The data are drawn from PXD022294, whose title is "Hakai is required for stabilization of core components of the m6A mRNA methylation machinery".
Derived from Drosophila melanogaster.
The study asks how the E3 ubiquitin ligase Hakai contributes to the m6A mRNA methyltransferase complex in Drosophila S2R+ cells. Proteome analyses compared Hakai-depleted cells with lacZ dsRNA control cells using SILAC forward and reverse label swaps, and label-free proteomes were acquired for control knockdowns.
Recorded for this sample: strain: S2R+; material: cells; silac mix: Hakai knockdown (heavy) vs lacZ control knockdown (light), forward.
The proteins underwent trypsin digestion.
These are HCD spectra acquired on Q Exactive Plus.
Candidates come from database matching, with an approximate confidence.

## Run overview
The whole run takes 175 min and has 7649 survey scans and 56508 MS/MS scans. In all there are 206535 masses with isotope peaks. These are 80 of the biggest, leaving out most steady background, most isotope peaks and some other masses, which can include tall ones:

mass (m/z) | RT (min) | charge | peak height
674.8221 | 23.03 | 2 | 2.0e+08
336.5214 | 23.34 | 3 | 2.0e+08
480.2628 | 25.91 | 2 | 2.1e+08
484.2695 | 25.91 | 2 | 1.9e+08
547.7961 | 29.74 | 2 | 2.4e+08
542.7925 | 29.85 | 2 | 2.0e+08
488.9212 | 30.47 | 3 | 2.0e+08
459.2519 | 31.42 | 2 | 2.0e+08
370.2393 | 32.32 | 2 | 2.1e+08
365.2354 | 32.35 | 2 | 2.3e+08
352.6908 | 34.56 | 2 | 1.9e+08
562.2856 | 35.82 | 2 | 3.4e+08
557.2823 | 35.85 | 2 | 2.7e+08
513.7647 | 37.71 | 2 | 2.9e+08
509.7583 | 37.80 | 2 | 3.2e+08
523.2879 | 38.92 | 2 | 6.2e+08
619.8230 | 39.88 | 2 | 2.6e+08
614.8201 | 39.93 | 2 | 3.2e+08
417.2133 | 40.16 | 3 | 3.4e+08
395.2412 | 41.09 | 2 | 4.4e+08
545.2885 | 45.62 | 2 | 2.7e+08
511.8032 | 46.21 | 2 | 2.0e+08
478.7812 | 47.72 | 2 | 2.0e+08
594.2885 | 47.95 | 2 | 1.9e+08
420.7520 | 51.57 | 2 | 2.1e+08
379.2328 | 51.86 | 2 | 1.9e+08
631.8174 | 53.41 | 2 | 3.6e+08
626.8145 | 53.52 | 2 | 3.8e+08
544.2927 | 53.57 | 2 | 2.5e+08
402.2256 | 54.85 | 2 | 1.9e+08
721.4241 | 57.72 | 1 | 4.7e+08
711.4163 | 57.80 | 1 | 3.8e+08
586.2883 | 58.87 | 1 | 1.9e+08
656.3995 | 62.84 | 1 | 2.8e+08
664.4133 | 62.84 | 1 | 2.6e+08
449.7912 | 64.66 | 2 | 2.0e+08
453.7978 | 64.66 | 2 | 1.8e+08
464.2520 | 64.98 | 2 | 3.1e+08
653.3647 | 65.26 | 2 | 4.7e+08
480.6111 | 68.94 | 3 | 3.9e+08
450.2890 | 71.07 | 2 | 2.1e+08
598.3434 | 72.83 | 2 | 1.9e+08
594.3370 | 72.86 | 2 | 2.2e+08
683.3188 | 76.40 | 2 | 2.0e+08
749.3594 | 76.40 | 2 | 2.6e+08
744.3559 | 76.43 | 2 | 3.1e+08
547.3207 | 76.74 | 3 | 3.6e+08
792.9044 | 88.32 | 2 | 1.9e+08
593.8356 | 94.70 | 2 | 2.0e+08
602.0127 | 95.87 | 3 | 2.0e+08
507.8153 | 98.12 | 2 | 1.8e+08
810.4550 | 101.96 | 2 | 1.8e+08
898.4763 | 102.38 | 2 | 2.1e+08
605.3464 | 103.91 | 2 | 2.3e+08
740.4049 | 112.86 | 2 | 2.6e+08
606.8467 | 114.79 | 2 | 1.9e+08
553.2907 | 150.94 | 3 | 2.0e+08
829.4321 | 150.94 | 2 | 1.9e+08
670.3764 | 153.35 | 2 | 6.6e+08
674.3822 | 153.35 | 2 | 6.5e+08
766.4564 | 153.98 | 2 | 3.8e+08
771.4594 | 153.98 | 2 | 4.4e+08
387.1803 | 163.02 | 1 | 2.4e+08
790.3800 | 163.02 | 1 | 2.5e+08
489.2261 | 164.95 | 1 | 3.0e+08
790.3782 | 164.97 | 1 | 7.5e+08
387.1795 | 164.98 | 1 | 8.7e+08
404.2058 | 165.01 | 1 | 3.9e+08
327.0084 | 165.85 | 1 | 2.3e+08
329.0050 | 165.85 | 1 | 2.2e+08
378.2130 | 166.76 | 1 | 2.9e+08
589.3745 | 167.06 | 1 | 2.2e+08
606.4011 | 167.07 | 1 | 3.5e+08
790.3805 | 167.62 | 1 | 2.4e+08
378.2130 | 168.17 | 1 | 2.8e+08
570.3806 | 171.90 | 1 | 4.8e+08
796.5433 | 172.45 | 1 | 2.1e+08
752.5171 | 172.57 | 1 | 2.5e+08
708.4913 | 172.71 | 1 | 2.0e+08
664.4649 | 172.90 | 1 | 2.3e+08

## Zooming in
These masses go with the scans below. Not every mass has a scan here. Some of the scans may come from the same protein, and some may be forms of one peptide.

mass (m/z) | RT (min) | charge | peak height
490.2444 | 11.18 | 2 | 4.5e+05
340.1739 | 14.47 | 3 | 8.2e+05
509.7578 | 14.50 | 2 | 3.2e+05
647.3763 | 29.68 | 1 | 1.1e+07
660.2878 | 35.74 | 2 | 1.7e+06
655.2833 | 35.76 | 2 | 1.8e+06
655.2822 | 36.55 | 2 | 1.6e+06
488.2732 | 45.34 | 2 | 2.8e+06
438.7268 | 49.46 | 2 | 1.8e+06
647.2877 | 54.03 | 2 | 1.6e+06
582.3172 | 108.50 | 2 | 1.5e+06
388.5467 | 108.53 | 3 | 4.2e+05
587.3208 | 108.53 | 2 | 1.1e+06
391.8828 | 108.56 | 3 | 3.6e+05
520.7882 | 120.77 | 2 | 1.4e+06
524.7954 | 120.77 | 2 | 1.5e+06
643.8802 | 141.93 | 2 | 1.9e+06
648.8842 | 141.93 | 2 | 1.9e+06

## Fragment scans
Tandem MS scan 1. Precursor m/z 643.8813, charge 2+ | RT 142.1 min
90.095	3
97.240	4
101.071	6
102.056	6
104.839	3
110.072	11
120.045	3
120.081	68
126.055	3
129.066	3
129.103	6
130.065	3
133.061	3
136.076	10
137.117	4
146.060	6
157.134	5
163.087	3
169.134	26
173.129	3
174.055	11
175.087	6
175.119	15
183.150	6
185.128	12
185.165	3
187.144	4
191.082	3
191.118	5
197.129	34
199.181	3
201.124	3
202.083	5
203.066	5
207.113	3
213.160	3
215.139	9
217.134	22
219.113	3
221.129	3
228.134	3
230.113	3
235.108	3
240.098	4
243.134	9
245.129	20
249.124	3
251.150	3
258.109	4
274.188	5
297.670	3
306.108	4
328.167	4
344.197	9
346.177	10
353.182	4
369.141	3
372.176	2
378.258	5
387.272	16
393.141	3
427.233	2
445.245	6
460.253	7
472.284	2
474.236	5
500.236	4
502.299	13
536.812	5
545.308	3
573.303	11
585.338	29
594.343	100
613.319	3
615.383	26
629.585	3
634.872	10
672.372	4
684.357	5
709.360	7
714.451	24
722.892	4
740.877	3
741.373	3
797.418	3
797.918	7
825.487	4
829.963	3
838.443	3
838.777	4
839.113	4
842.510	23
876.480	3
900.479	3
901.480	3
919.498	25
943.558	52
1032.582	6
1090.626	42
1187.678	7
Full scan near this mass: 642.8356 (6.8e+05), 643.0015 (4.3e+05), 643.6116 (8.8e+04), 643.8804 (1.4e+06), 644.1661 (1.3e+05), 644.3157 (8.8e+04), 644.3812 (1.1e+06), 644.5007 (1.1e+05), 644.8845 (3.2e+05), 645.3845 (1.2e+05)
Labelled peaks: 101.071 = immonium Q; 120.081 = immonium F; 169.134 = a2; 175.119 = y1; 185.165 = int(VL-CO); 197.129 = b2; 213.160 = int(VL); 217.134 = int(PF-CO); 221.129 = int(FT-CO); 228.134 = int(QV); 230.113 = int(TQ); 245.129 = int(PF); 249.124 = int(FT); 274.188 = y2; 328.167 = int(PFT-H2O); 344.197 = b3; 346.177 = int(PFT); 387.272 = y3; 427.233 = b4-H2O; 445.245 = b4; 472.284 = y8 2+; 474.236 = int(PFTQ); 502.299 = y4; 536.812 = y9-H2O 2+; 545.308 = a5; 573.303 = b5; 585.338 = y10-H2O 2+; 594.343 = y10 2+; 615.383 = y5; 634.872 = precursor-H2O 2+; 672.372 = b6; 714.451 = y6; 825.487 = y7-NH3; 842.510 = y7; 900.479 = b8; 943.558 = y8; 1090.626 = y9; 1187.678 = y10
Candidate: VPFTQVLDLVR, probability 99%

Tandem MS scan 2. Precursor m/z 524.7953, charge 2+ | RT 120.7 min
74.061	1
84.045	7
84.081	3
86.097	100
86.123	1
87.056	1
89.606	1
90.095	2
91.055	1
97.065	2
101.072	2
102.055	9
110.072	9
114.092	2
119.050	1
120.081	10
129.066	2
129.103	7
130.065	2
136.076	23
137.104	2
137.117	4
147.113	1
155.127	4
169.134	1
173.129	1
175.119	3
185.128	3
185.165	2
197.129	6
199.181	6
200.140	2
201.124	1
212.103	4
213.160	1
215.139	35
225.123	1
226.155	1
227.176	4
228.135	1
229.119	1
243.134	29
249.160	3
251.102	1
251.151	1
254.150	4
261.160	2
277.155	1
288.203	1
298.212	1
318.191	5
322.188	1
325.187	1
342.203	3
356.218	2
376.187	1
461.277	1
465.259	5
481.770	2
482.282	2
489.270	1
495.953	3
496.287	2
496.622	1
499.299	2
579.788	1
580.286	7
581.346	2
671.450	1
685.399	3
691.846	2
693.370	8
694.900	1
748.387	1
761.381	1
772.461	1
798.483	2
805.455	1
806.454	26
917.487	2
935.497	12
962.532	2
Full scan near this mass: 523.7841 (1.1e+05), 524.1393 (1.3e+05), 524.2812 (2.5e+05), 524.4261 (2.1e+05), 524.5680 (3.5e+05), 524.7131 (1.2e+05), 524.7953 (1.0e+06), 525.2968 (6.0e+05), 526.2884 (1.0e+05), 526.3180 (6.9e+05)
Labelled peaks: 84.045 = immonium E-H2O; 86.097 = immonium L/I; 102.055 = immonium E; 120.081 = immonium F; 136.076 = immonium Y; 137.117 = y1-H2O; 155.127 = y1; 199.181 = int(LL-CO); 201.124 = int(LD-CO); 215.139 = a2; 225.123 = b2-H2O; 227.176 = int(LL); 229.119 = int(LD); 243.134 = b2; 318.191 = y2; 342.203 = int(LLD); 356.218 = b3; 376.187 = int(LDF); 465.259 = y3; 489.270 = int(LLDF); 580.286 = y4; 693.370 = y5; 806.454 = y6; 917.487 = y7-H2O; 935.497 = y7
Candidate: IELLDFYK(+8), probability 99%

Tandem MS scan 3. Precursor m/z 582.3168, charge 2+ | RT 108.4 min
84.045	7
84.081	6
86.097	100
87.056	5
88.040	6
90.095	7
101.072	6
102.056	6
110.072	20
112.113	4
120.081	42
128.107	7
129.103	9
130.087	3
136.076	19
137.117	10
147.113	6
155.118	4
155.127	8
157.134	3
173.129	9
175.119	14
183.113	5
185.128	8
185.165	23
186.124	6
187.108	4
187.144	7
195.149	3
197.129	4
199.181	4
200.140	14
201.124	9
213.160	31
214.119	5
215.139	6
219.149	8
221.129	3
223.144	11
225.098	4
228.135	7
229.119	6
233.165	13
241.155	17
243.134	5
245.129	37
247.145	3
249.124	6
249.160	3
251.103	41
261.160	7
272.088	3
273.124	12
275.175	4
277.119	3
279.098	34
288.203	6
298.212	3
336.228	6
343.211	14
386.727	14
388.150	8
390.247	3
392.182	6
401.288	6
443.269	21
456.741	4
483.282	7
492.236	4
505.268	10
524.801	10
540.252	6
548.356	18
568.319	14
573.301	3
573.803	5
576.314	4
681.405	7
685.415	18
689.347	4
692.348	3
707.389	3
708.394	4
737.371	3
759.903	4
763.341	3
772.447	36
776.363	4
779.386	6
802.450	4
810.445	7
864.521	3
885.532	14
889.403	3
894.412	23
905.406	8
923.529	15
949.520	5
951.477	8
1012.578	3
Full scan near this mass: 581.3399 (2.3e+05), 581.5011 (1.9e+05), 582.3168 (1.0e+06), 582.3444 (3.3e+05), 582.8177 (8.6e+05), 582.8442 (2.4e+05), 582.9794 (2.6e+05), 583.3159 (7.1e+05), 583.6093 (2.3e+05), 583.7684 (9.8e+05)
Labelled peaks: 86.097 = immonium L/I; 88.040 = a1; 110.072 = immonium H; 120.081 = immonium F; 136.076 = immonium Y; 173.129 = int(LS-CO); 175.119 = y1; 183.113 = int(LS-H2O); 201.124 = int(LS); 225.098 = int(SH); 233.165 = int(FI-CO); 251.103 = a2; 261.160 = int(FI); 279.098 = b2; 288.203 = y2; 343.211 = y5 2+; 386.727 = y6 2+; 392.182 = b3; 401.288 = y3; 443.269 = y7 2+; 524.801 = y8 2+; 548.356 = y4; 573.803 = precursor-NH3 2+; 685.415 = y5; 763.341 = b6; 772.447 = y6; 885.532 = y7
Candidate: DYLSHFILR, probability 99%

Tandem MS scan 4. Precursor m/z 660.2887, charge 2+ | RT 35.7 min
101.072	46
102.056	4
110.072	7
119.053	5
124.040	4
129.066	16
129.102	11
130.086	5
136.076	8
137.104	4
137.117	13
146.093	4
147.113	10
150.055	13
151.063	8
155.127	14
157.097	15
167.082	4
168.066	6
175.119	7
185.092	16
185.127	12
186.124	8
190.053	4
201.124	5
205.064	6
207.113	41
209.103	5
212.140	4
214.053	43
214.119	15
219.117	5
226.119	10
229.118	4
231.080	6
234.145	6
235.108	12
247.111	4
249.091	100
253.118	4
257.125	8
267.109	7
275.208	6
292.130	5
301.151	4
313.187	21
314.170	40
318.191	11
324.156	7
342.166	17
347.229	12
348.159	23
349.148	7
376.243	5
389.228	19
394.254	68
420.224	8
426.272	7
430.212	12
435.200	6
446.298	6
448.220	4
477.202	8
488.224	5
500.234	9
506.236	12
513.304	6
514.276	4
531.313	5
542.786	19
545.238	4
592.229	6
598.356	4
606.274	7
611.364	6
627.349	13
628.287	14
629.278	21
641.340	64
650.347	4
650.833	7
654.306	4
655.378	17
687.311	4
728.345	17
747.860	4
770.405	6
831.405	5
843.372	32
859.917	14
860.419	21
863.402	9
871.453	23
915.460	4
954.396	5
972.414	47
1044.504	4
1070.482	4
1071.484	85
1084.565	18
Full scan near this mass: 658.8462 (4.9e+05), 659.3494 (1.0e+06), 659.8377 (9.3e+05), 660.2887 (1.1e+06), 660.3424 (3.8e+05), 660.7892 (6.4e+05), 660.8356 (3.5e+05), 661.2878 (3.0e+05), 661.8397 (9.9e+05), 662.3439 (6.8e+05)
Labelled peaks: 102.056 = immonium E; 185.092 = b2-CH4SO; 185.127 = y1; 231.080 = b2-H2O; 249.091 = b2; 314.170 = y2; 348.159 = b3; 477.202 = b4; 500.234 = y4; 592.229 = b5; 628.287 = precursor-CH4SO 2+; 629.278 = y5; 728.345 = y6; 843.372 = y7; 954.396 = y8-H2O; 972.414 = y8; 1071.484 = y9
Candidate: TM(ox)VEDVEADER(+10), probability 99%

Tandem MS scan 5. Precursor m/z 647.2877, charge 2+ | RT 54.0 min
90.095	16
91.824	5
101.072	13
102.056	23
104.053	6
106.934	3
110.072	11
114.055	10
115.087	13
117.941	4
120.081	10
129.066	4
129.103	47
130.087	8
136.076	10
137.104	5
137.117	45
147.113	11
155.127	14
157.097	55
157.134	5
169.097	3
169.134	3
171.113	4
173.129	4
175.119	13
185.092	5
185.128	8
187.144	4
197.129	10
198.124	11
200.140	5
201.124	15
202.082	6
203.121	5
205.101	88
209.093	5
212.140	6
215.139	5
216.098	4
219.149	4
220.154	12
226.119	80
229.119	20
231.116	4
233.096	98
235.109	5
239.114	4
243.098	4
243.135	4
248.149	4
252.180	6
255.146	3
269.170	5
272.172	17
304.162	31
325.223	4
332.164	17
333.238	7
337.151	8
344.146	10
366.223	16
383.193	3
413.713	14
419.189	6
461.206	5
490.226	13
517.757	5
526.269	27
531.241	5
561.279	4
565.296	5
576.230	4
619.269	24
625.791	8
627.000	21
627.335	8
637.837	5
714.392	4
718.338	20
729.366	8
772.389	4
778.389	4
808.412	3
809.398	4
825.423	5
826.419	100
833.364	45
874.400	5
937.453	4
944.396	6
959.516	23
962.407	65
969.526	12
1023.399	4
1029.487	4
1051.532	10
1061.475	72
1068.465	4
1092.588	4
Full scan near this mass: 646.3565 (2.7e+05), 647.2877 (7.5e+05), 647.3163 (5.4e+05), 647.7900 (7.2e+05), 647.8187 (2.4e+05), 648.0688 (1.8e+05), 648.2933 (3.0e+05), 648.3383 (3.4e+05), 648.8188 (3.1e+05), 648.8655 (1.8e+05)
Labelled peaks: 102.056 = immonium E; 104.053 = immonium M; 175.119 = y1; 205.101 = a2; 233.096 = b2; 304.162 = y2; 332.164 = b3; 344.146 = int(VED); 419.189 = y3; 461.206 = b4; 490.226 = y4; 531.241 = y9 2+; 576.230 = b5; 619.269 = y5; 718.338 = y6; 833.364 = y7; 944.396 = y8-H2O; 962.407 = y8; 1061.475 = y9
Candidate: TMVEDVEADER, probability 99%

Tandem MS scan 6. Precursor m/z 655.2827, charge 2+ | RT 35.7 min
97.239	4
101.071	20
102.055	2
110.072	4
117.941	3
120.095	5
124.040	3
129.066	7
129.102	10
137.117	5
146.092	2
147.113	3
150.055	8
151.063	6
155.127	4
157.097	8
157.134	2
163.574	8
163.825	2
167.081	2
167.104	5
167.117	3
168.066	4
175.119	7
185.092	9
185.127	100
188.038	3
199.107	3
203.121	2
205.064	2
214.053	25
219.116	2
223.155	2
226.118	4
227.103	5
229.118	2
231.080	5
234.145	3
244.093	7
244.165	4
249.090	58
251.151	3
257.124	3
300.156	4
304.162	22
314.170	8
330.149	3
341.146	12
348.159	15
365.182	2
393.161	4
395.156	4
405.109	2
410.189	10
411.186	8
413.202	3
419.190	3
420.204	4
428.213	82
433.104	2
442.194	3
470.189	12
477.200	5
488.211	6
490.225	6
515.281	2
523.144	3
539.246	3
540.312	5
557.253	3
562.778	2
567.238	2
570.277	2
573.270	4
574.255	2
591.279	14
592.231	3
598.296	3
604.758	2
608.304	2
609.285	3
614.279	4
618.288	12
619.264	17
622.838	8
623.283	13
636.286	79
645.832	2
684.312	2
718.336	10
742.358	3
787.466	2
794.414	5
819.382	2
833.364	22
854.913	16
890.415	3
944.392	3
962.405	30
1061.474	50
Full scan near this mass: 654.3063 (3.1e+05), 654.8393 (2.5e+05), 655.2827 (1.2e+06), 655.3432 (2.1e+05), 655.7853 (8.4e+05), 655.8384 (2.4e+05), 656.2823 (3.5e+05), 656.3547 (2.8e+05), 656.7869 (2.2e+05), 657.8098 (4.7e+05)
Against scan 4, the neutral mass is about 10.01 Da lighter. Recurring here: scan 4's b2, b3, b4 and b5. Shifted by that mass: that scan's y1 to 175.119, y2 to 304.162, y4 to 490.225, y5 to 619.264, y6 to 718.336.
Labelled peaks: 102.055 = immonium E; 175.119 = y1; 185.092 = b2-CH4SO; 231.080 = b2-H2O; 249.090 = b2; 300.156 = int(VEA); 304.162 = y2; 330.149 = b3-H2O; 348.159 = b3; 413.202 = b4-CH4SO; 419.190 = y3; 477.200 = b4; 490.225 = y4; 592.231 = b5; 604.758 = y10 2+; 619.264 = y5; 623.283 = precursor-CH4SO 2+; 718.336 = y6; 833.364 = y7; 944.392 = y8-H2O; 962.405 = y8; 1061.474 = y9
Candidate: TM(ox)VEDVEADER, probability 99%

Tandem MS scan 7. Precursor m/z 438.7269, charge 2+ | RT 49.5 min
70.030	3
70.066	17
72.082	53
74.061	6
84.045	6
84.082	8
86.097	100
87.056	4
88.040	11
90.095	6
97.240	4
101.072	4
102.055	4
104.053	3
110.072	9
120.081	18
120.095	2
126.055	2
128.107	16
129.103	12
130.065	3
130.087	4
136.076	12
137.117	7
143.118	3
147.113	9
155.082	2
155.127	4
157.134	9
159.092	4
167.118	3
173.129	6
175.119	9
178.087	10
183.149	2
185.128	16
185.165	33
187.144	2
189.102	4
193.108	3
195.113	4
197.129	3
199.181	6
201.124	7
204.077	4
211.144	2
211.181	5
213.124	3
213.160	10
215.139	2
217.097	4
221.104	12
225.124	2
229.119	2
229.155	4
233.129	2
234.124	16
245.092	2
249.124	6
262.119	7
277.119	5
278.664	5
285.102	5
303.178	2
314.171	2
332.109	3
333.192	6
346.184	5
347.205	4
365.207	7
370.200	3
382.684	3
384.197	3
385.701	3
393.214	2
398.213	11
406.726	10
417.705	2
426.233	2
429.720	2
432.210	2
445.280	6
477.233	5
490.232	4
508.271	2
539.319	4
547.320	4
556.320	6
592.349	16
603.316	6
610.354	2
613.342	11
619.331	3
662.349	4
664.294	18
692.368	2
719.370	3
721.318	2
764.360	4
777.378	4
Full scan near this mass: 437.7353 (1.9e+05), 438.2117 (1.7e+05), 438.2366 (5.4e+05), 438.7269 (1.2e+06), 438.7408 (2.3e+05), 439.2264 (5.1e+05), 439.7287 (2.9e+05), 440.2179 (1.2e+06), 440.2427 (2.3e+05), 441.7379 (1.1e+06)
Labelled peaks: 72.082 = immonium V; 84.045 = immonium E-H2O; 84.082 = immonium K-NH3; 86.097 = immonium L/I; 88.040 = immonium D; 102.055 = immonium E; 129.103 = y1-H2O; 130.087 = y1-NH3; 147.113 = y1; 159.092 = immonium W; 185.165 = a2; 213.160 = b2; 332.109 = int(SDE); 333.192 = y2; 429.720 = precursor-H2O 2+; 664.294 = y5; 777.378 = y6
Candidate: VLSDEWK, probability 85%

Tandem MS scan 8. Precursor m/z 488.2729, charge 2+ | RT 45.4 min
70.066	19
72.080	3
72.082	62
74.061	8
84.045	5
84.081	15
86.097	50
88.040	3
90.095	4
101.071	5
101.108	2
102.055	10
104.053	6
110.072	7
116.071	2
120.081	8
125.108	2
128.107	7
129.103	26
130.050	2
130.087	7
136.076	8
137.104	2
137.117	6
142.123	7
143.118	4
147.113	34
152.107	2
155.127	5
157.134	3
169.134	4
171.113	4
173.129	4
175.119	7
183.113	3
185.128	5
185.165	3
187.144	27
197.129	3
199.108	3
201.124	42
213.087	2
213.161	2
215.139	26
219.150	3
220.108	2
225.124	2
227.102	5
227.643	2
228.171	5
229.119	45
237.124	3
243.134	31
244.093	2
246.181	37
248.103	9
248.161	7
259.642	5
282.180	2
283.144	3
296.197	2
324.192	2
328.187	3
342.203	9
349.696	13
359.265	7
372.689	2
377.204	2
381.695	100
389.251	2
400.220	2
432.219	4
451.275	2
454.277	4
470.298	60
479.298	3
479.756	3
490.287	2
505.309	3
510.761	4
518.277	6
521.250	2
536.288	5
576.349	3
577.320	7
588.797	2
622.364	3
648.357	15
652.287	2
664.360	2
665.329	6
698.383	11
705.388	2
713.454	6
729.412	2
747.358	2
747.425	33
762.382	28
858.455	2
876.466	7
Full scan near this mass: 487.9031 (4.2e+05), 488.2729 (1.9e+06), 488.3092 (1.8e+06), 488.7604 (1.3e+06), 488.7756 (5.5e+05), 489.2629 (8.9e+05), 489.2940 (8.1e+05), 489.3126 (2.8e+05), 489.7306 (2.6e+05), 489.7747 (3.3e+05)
Labelled peaks: 72.082 = immonium V; 74.061 = immonium T; 84.045 = immonium E-H2O; 84.081 = immonium K-NH3; 86.097 = immonium L/I; 101.108 = immonium K; 102.055 = immonium E; 129.103 = y1-H2O; 130.087 = y1-NH3; 147.113 = y1; 201.124 = a2; 229.119 = b2; 248.161 = y2; 328.187 = b3; 377.204 = y3; 479.756 = precursor-NH3 2+; 490.287 = y4; 577.320 = y5; 648.357 = y6; 729.412 = y7-H2O; 747.425 = y7; 858.455 = y8-H2O; 876.466 = y8
Candidate: VEVASLETK, probability 99%

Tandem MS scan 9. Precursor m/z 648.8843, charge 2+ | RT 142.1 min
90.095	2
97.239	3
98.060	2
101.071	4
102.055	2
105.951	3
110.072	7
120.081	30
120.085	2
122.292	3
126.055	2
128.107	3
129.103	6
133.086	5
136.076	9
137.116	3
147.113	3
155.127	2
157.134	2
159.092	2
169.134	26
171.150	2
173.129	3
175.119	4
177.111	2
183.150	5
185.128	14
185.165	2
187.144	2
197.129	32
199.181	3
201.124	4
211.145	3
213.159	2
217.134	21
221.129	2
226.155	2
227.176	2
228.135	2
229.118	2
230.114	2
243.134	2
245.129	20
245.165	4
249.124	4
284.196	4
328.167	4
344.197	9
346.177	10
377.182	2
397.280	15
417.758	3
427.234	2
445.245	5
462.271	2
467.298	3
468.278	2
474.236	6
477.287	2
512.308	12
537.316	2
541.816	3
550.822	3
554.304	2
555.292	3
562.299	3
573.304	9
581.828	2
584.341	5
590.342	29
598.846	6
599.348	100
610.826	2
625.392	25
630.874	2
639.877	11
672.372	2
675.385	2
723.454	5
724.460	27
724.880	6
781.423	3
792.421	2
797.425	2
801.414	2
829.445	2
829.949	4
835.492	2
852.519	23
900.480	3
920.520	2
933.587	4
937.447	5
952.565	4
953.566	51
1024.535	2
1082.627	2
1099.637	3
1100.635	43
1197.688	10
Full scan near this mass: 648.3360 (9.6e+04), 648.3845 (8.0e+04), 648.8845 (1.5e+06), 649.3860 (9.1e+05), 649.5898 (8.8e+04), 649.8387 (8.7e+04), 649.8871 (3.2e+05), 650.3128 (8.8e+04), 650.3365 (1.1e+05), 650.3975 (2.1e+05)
Relative to scan 1, this peptide measures about 10.01 Da heavier. The peaks in common include that scan's b2, b3, b4, b5, b6 and b8. Shifted by that mass: that scan's y1 to 185.128, y2 to 284.196, y3 to 397.280, y4 to 512.308, y5 to 625.392.
Labelled peaks: 101.071 = immonium Q; 120.081 = immonium F; 169.134 = a2; 185.128 = y1; 185.165 = int(VL-CO); 197.129 = b2; 201.124 = int(LD-CO); 213.159 = int(VL); 217.134 = int(PF-CO); 221.129 = int(FT-CO); 228.135 = int(QV); 229.118 = int(LD); 230.114 = int(TQ); 245.129 = int(PF); 249.124 = int(FT); 284.196 = y2; 328.167 = int(PFT-H2O); 344.197 = b3; 346.177 = int(PFT); 377.182 = int(FTQ); 397.280 = y3; 417.758 = y7-H2O 2+; 427.234 = b4-H2O; 445.245 = b4; 468.278 = y8-H2O 2+; 474.236 = int(PFTQ); 477.287 = y8 2+; 512.308 = y4; 541.816 = y9-H2O 2+; 550.822 = y9 2+; 555.292 = b5-H2O; 573.304 = b5; 590.342 = y10-H2O 2+; 599.348 = y10 2+; 625.392 = y5; 639.877 = precursor-H2O 2+; 672.372 = b6; 724.460 = y6; 835.492 = y7-NH3; 852.519 = y7; 900.480 = b8; 953.566 = y8; 1082.627 = y9-H2O; 1100.635 = y9; 1197.688 = y10
Candidate: VPFTQVLDLVR(+10), probability 99%

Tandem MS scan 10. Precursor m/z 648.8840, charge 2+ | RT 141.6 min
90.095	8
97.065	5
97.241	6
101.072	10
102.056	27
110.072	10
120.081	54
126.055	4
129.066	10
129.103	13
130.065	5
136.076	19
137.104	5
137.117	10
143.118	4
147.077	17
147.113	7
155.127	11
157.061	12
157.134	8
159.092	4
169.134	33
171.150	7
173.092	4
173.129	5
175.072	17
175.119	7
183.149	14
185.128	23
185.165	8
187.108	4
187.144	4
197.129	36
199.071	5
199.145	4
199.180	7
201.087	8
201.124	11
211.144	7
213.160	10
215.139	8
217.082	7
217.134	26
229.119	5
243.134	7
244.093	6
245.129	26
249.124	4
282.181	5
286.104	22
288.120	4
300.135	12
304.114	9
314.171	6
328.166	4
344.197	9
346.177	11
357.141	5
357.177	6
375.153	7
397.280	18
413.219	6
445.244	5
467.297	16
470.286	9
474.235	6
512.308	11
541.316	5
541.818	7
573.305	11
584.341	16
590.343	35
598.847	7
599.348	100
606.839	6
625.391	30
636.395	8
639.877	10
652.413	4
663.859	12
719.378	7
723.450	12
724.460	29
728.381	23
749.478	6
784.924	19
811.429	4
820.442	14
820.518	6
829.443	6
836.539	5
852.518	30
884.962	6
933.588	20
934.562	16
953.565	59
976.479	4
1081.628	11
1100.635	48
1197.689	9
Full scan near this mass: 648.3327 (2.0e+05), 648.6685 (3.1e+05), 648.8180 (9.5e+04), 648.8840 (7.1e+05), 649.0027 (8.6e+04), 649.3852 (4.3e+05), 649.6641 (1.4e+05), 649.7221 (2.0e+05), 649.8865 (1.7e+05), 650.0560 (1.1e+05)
The same precursor as scan 9 and at about the same time. The peaks in common include that scan's y4, y5, y6, y7, y8, y9, y10 and y10 2+.
Labelled peaks: 101.072 = immonium Q; 120.081 = immonium F; 169.134 = a2; 185.128 = y1; 185.165 = int(VL-CO); 197.129 = b2; 201.124 = int(LD-CO); 213.160 = int(VL); 217.134 = int(PF-CO); 229.119 = int(LD); 245.129 = int(PF); 249.124 = int(FT); 328.166 = int(PFT-H2O); 344.197 = b3; 346.177 = int(PFT); 397.280 = y3; 445.244 = b4; 474.235 = int(PFTQ); 512.308 = y4; 541.818 = y9-H2O 2+; 573.305 = b5; 590.343 = y10-H2O 2+; 599.348 = y10 2+; 625.391 = y5; 639.877 = precursor-H2O 2+; 724.460 = y6; 852.518 = y7; 953.565 = y8; 1100.635 = y9; 1197.689 = y10
Candidate: VPFTQVLDLVR(+10), probability 99%

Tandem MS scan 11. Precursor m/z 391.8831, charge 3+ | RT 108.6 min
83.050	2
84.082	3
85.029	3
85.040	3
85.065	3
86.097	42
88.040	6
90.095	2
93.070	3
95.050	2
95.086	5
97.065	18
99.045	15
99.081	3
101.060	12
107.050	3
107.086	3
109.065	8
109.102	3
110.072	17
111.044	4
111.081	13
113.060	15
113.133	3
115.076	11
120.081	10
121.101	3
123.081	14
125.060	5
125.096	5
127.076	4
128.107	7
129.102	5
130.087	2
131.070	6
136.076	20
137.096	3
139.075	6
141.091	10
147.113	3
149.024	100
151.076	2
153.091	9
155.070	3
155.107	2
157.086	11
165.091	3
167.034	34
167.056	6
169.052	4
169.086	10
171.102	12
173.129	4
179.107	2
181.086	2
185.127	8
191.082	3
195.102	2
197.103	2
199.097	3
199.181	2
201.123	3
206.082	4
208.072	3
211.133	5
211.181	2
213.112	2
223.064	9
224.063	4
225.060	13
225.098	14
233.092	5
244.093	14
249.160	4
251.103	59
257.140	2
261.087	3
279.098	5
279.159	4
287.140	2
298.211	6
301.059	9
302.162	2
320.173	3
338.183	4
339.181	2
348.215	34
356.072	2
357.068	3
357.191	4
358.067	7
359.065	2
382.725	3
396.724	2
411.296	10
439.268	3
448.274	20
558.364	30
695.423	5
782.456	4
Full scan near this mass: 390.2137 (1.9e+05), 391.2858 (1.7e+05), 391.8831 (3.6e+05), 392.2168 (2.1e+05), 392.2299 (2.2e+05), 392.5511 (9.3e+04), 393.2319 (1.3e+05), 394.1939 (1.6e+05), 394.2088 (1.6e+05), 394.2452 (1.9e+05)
Compared with scan 3, this peptide measures about 10.01 Da heavier. The peaks in common include that scan's b2. Moved by the same mass: that scan's y1 to 185.127, y2 to 298.211, y3 to 411.296, y4 to 558.364, y5 to 695.423.
Labelled peaks: 86.097 = immonium L/I; 88.040 = a1; 110.072 = immonium H; 120.081 = immonium F; 136.076 = immonium Y; 185.127 = y1; 251.103 = a2; 261.087 = b2-H2O; 279.098 = b2; 298.211 = y2; 320.173 = int(LSH-H2O); 338.183 = int(LSH); 348.215 = y5 2+; 382.725 = y6-H2O 2+; 411.296 = y3; 439.268 = y7-H2O 2+; 448.274 = y7 2+; 558.364 = y4; 695.423 = y5; 782.456 = y6
Candidate: DYLSHFILR(+10), probability 99%

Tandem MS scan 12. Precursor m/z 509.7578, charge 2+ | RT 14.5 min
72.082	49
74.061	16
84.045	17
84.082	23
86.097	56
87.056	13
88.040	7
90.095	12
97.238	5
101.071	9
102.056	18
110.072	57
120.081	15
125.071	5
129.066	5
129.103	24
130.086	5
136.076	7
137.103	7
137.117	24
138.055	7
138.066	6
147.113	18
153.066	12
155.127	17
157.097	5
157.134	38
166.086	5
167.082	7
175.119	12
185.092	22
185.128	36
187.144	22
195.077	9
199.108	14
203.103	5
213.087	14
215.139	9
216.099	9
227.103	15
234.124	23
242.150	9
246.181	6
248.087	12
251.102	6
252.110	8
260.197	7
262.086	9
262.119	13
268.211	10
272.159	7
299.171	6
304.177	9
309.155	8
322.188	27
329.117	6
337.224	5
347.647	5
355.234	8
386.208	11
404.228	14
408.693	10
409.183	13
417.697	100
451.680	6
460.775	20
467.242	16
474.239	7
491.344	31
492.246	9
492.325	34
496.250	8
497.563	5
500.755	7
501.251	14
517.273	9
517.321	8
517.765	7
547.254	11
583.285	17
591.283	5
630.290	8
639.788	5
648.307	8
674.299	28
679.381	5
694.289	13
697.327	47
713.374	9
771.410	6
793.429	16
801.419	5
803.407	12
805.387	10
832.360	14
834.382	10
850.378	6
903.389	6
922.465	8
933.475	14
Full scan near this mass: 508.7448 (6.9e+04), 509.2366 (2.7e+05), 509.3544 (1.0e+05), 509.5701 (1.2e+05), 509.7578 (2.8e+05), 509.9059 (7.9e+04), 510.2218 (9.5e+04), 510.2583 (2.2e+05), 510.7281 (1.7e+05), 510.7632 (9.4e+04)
Labelled peaks: 74.061 = immonium T; 86.097 = immonium L/I; 87.056 = immonium N; 110.072 = immonium H; 136.076 = immonium Y; 157.134 = a2; 175.119 = y1; 185.128 = b2; 304.177 = b3-H2O; 322.188 = b3; 408.693 = y7-H2O 2+; 409.183 = y7-NH3 2+; 417.697 = y7 2+; 474.239 = y8 2+; 496.250 = y4; 500.755 = precursor-H2O 2+; 501.251 = precursor-NH3 2+; 583.285 = y5; 697.327 = y6; 834.382 = y7
Candidate: ALHNSYTGR, probability 99%

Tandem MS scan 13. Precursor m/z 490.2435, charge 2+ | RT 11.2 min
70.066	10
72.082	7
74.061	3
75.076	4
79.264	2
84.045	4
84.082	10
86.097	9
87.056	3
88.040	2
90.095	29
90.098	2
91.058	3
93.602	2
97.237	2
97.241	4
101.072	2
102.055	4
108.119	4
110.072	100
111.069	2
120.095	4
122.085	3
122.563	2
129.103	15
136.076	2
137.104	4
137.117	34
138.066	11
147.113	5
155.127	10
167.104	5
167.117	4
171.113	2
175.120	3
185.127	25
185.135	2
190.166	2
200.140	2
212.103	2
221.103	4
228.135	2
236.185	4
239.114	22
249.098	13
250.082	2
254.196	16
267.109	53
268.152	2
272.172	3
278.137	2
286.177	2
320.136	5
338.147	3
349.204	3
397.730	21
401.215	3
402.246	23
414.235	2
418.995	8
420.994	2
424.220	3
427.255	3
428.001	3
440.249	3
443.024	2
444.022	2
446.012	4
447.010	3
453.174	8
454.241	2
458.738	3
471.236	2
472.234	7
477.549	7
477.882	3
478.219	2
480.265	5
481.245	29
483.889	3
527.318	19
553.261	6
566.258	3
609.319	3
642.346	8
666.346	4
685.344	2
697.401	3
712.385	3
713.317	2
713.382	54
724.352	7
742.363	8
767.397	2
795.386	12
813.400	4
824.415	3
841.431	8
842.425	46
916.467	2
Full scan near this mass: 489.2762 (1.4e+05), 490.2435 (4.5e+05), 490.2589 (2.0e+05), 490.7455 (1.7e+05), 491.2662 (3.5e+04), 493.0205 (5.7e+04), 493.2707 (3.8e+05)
Labelled peaks: 74.061 = immonium T; 84.045 = immonium E-H2O; 86.097 = immonium L/I; 88.040 = immonium D; 101.072 = immonium Q; 102.055 = immonium E; 110.072 = immonium H; 167.117 = y1-H2O; 185.127 = y1; 239.114 = a2; 249.098 = b2-H2O; 267.109 = b2; 286.177 = y2; 320.136 = b3-H2O; 338.147 = b3; 414.235 = y3; 453.174 = b4; 481.245 = precursor-H2O 2+; 527.318 = y4; 566.258 = b5; 642.346 = y5; 713.382 = y6; 824.415 = y7-H2O; 842.425 = y7
Candidate: HEADIQTR(+10), probability 90%

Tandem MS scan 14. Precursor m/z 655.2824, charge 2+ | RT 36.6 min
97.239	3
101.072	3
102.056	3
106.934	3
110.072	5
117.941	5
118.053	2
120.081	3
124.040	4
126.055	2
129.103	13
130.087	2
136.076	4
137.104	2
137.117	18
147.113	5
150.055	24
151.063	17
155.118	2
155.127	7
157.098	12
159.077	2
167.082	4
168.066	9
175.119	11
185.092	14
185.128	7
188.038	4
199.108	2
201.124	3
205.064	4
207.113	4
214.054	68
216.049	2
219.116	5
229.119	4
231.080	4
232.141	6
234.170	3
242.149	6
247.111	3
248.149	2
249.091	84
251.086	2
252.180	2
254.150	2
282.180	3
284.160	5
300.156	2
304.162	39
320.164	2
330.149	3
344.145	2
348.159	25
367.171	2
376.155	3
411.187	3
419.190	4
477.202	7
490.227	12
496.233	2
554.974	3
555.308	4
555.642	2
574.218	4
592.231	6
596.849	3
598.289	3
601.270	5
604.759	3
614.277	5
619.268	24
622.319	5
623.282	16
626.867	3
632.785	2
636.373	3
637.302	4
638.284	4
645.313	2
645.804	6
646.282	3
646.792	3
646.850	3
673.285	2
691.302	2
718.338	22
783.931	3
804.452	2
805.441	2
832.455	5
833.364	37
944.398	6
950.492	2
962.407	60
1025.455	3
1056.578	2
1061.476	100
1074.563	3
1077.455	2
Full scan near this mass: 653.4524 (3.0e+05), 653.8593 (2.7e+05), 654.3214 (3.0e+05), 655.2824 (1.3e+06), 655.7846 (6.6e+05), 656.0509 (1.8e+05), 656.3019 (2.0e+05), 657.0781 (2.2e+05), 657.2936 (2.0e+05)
Same precursor as scan 6. The peaks in common include scan 6's y3, y4, y5, y6, y7, y8, y9 and y10 2+.
Labelled peaks: 102.056 = immonium E; 175.119 = y1; 185.092 = b2-CH4SO; 201.124 = int(VE-CO); 219.116 = int(M(ox)V-CO); 229.119 = int(VE); 231.080 = b2-H2O; 247.111 = int(M(ox)V); 249.091 = b2; 284.160 = b3-CH4SO; 300.156 = int(VEA); 304.162 = y2; 320.164 = a3; 330.149 = b3-H2O; 344.145 = int(VED); 348.159 = b3; 376.155 = int(M(ox)VE); 419.190 = y3; 477.202 = b4; 490.227 = y4; 574.218 = b5-H2O; 592.231 = b5; 604.759 = y10 2+; 619.268 = y5; 623.282 = precursor-CH4SO 2+; 646.282 = precursor-H2O 2+; 673.285 = b6-H2O; 691.302 = b6; 718.338 = y6; 833.364 = y7; 944.398 = y8-H2O; 962.407 = y8; 1061.476 = y9
Candidate: TM(ox)VEDVEADER, probability 99%

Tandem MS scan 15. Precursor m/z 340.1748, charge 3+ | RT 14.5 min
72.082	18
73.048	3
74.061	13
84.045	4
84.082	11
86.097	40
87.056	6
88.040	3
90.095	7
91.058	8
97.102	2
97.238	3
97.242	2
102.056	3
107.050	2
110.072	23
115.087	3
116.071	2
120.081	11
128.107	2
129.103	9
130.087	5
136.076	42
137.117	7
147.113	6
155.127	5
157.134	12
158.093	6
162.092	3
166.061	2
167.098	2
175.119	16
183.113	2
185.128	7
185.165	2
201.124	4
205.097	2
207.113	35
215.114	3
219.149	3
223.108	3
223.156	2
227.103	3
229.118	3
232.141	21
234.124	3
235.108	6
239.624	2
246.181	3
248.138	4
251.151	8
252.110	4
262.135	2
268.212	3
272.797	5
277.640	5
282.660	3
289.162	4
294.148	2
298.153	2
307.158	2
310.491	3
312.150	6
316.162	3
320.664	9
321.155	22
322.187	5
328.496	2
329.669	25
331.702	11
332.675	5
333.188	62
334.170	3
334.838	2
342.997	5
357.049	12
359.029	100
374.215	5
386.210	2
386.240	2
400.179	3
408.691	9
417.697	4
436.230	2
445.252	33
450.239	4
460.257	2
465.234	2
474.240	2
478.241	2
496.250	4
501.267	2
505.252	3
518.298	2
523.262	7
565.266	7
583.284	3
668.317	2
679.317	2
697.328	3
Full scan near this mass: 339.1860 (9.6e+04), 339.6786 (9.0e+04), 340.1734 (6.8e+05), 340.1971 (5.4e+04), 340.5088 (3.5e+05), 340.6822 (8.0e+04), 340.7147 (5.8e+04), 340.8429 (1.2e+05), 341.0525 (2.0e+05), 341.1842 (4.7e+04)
The same neutral mass as scan 12, in a different charge state and at about the same time. Shared peaks include scan 12's b2, b3, y1, y4, y5, y6, y7 2+ and y8 2+.
Labelled peaks: 74.061 = immonium T; 86.097 = immonium L/I; 87.056 = immonium N; 110.072 = immonium H; 136.076 = immonium Y; 157.134 = a2; 158.093 = y1-NH3; 167.098 = y3 2+; 175.119 = y1; 185.128 = b2; 215.114 = y2-NH3; 232.141 = y2; 239.624 = y4-H2O 2+; 262.135 = b5 2+; 316.162 = y3-NH3; 322.187 = b3; 333.188 = y3; 334.170 = precursor-H2O 3+; 408.691 = y7-H2O 2+; 417.697 = y7 2+; 436.230 = b4; 465.234 = y8-H2O 2+; 474.240 = y8 2+; 478.241 = y4-H2O; 496.250 = y4; 505.252 = b5-H2O; 523.262 = b5; 583.284 = y5; 668.317 = b6-H2O; 679.317 = y6-H2O; 697.328 = y6
Candidate: ALHNSYTGR, probability 99%

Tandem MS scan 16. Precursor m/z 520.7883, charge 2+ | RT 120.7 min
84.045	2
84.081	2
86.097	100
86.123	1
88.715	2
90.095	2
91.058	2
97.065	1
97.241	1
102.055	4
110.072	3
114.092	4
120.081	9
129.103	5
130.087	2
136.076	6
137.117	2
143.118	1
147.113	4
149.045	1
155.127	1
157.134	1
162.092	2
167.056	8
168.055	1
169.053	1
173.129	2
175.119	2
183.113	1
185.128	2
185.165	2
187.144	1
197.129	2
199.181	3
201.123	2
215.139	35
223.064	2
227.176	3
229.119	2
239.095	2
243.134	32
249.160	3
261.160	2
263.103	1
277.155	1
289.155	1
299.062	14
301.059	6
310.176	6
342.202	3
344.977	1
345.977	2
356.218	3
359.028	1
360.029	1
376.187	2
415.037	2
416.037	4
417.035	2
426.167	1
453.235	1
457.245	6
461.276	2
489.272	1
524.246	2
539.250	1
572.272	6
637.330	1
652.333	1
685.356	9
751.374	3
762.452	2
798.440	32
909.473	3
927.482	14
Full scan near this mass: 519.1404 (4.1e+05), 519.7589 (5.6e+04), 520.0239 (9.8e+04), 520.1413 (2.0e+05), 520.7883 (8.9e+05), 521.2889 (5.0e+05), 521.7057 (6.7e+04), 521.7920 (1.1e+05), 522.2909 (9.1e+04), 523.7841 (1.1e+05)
Against scan 2, the neutral mass is about 8.01 Da lighter. Shared peaks include that scan's b2 and b3. Shifted by that mass: that scan's y1 to 147.113, y2 to 310.176, y3 to 457.245, y4 to 572.272, y5 to 685.356.
Labelled peaks: 84.045 = immonium E-H2O; 84.081 = immonium K-NH3; 86.097 = immonium L/I; 102.055 = immonium E; 120.081 = immonium F; 129.103 = y1-H2O; 130.087 = y1-NH3; 136.076 = immonium Y; 147.113 = y1; 199.181 = int(LL-CO); 201.123 = int(LD-CO); 215.139 = a2; 227.176 = int(LL); 229.119 = int(LD); 243.134 = b2; 263.103 = int(DF); 310.176 = y2; 342.202 = int(LLD); 356.218 = b3; 376.187 = int(LDF); 426.167 = int(DFY); 457.245 = y3; 489.272 = int(LLDF); 539.250 = int(LDFY); 572.272 = y4; 685.356 = y5; 798.440 = y6; 909.473 = y7-H2O; 927.482 = y7
Candidate: IELLDFYK, probability 99%

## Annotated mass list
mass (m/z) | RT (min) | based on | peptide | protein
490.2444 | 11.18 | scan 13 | HEADIQTR(+10) | Prim2
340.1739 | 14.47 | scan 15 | ALHNSYTGR | Prim2
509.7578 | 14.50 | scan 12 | ALHNSYTGR | Prim2
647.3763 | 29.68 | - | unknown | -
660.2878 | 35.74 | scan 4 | TM(ox)VEDVEADER(+10) | Prim2
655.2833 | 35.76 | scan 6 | TM(ox)VEDVEADER | Prim2
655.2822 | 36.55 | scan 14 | TM(ox)VEDVEADER | Prim2
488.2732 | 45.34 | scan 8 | VEVASLETK | Prim2
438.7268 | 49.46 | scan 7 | VLSDEWK | Prim2
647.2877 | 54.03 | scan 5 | TMVEDVEADER | Prim2
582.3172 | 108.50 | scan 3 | DYLSHFILR | Prim2
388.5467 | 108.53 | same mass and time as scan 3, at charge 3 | DYLSHFILR | Prim2
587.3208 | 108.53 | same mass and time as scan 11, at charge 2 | DYLSHFILR(+10) | Prim2
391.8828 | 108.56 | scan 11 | DYLSHFILR(+10) | Prim2
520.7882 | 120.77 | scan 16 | IELLDFYK | Prim2
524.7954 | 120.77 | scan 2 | IELLDFYK(+8) | Prim2
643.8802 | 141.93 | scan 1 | VPFTQVLDLVR | Prim2
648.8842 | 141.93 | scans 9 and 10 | VPFTQVLDLVR(+10) | Prim2

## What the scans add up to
- Scans 1, 2, 3, 4, 5, 6, 7, 8, 9, 10, 11, 12, 13, 14, 15 and 16: 8 peptides of DNA primase large subunit (Prim2, Q9VPH2). These scans cover residues 15-23, 68-74, 101-108, 111-119, 190-208, 247-257 and 264-272 of its 533 residues.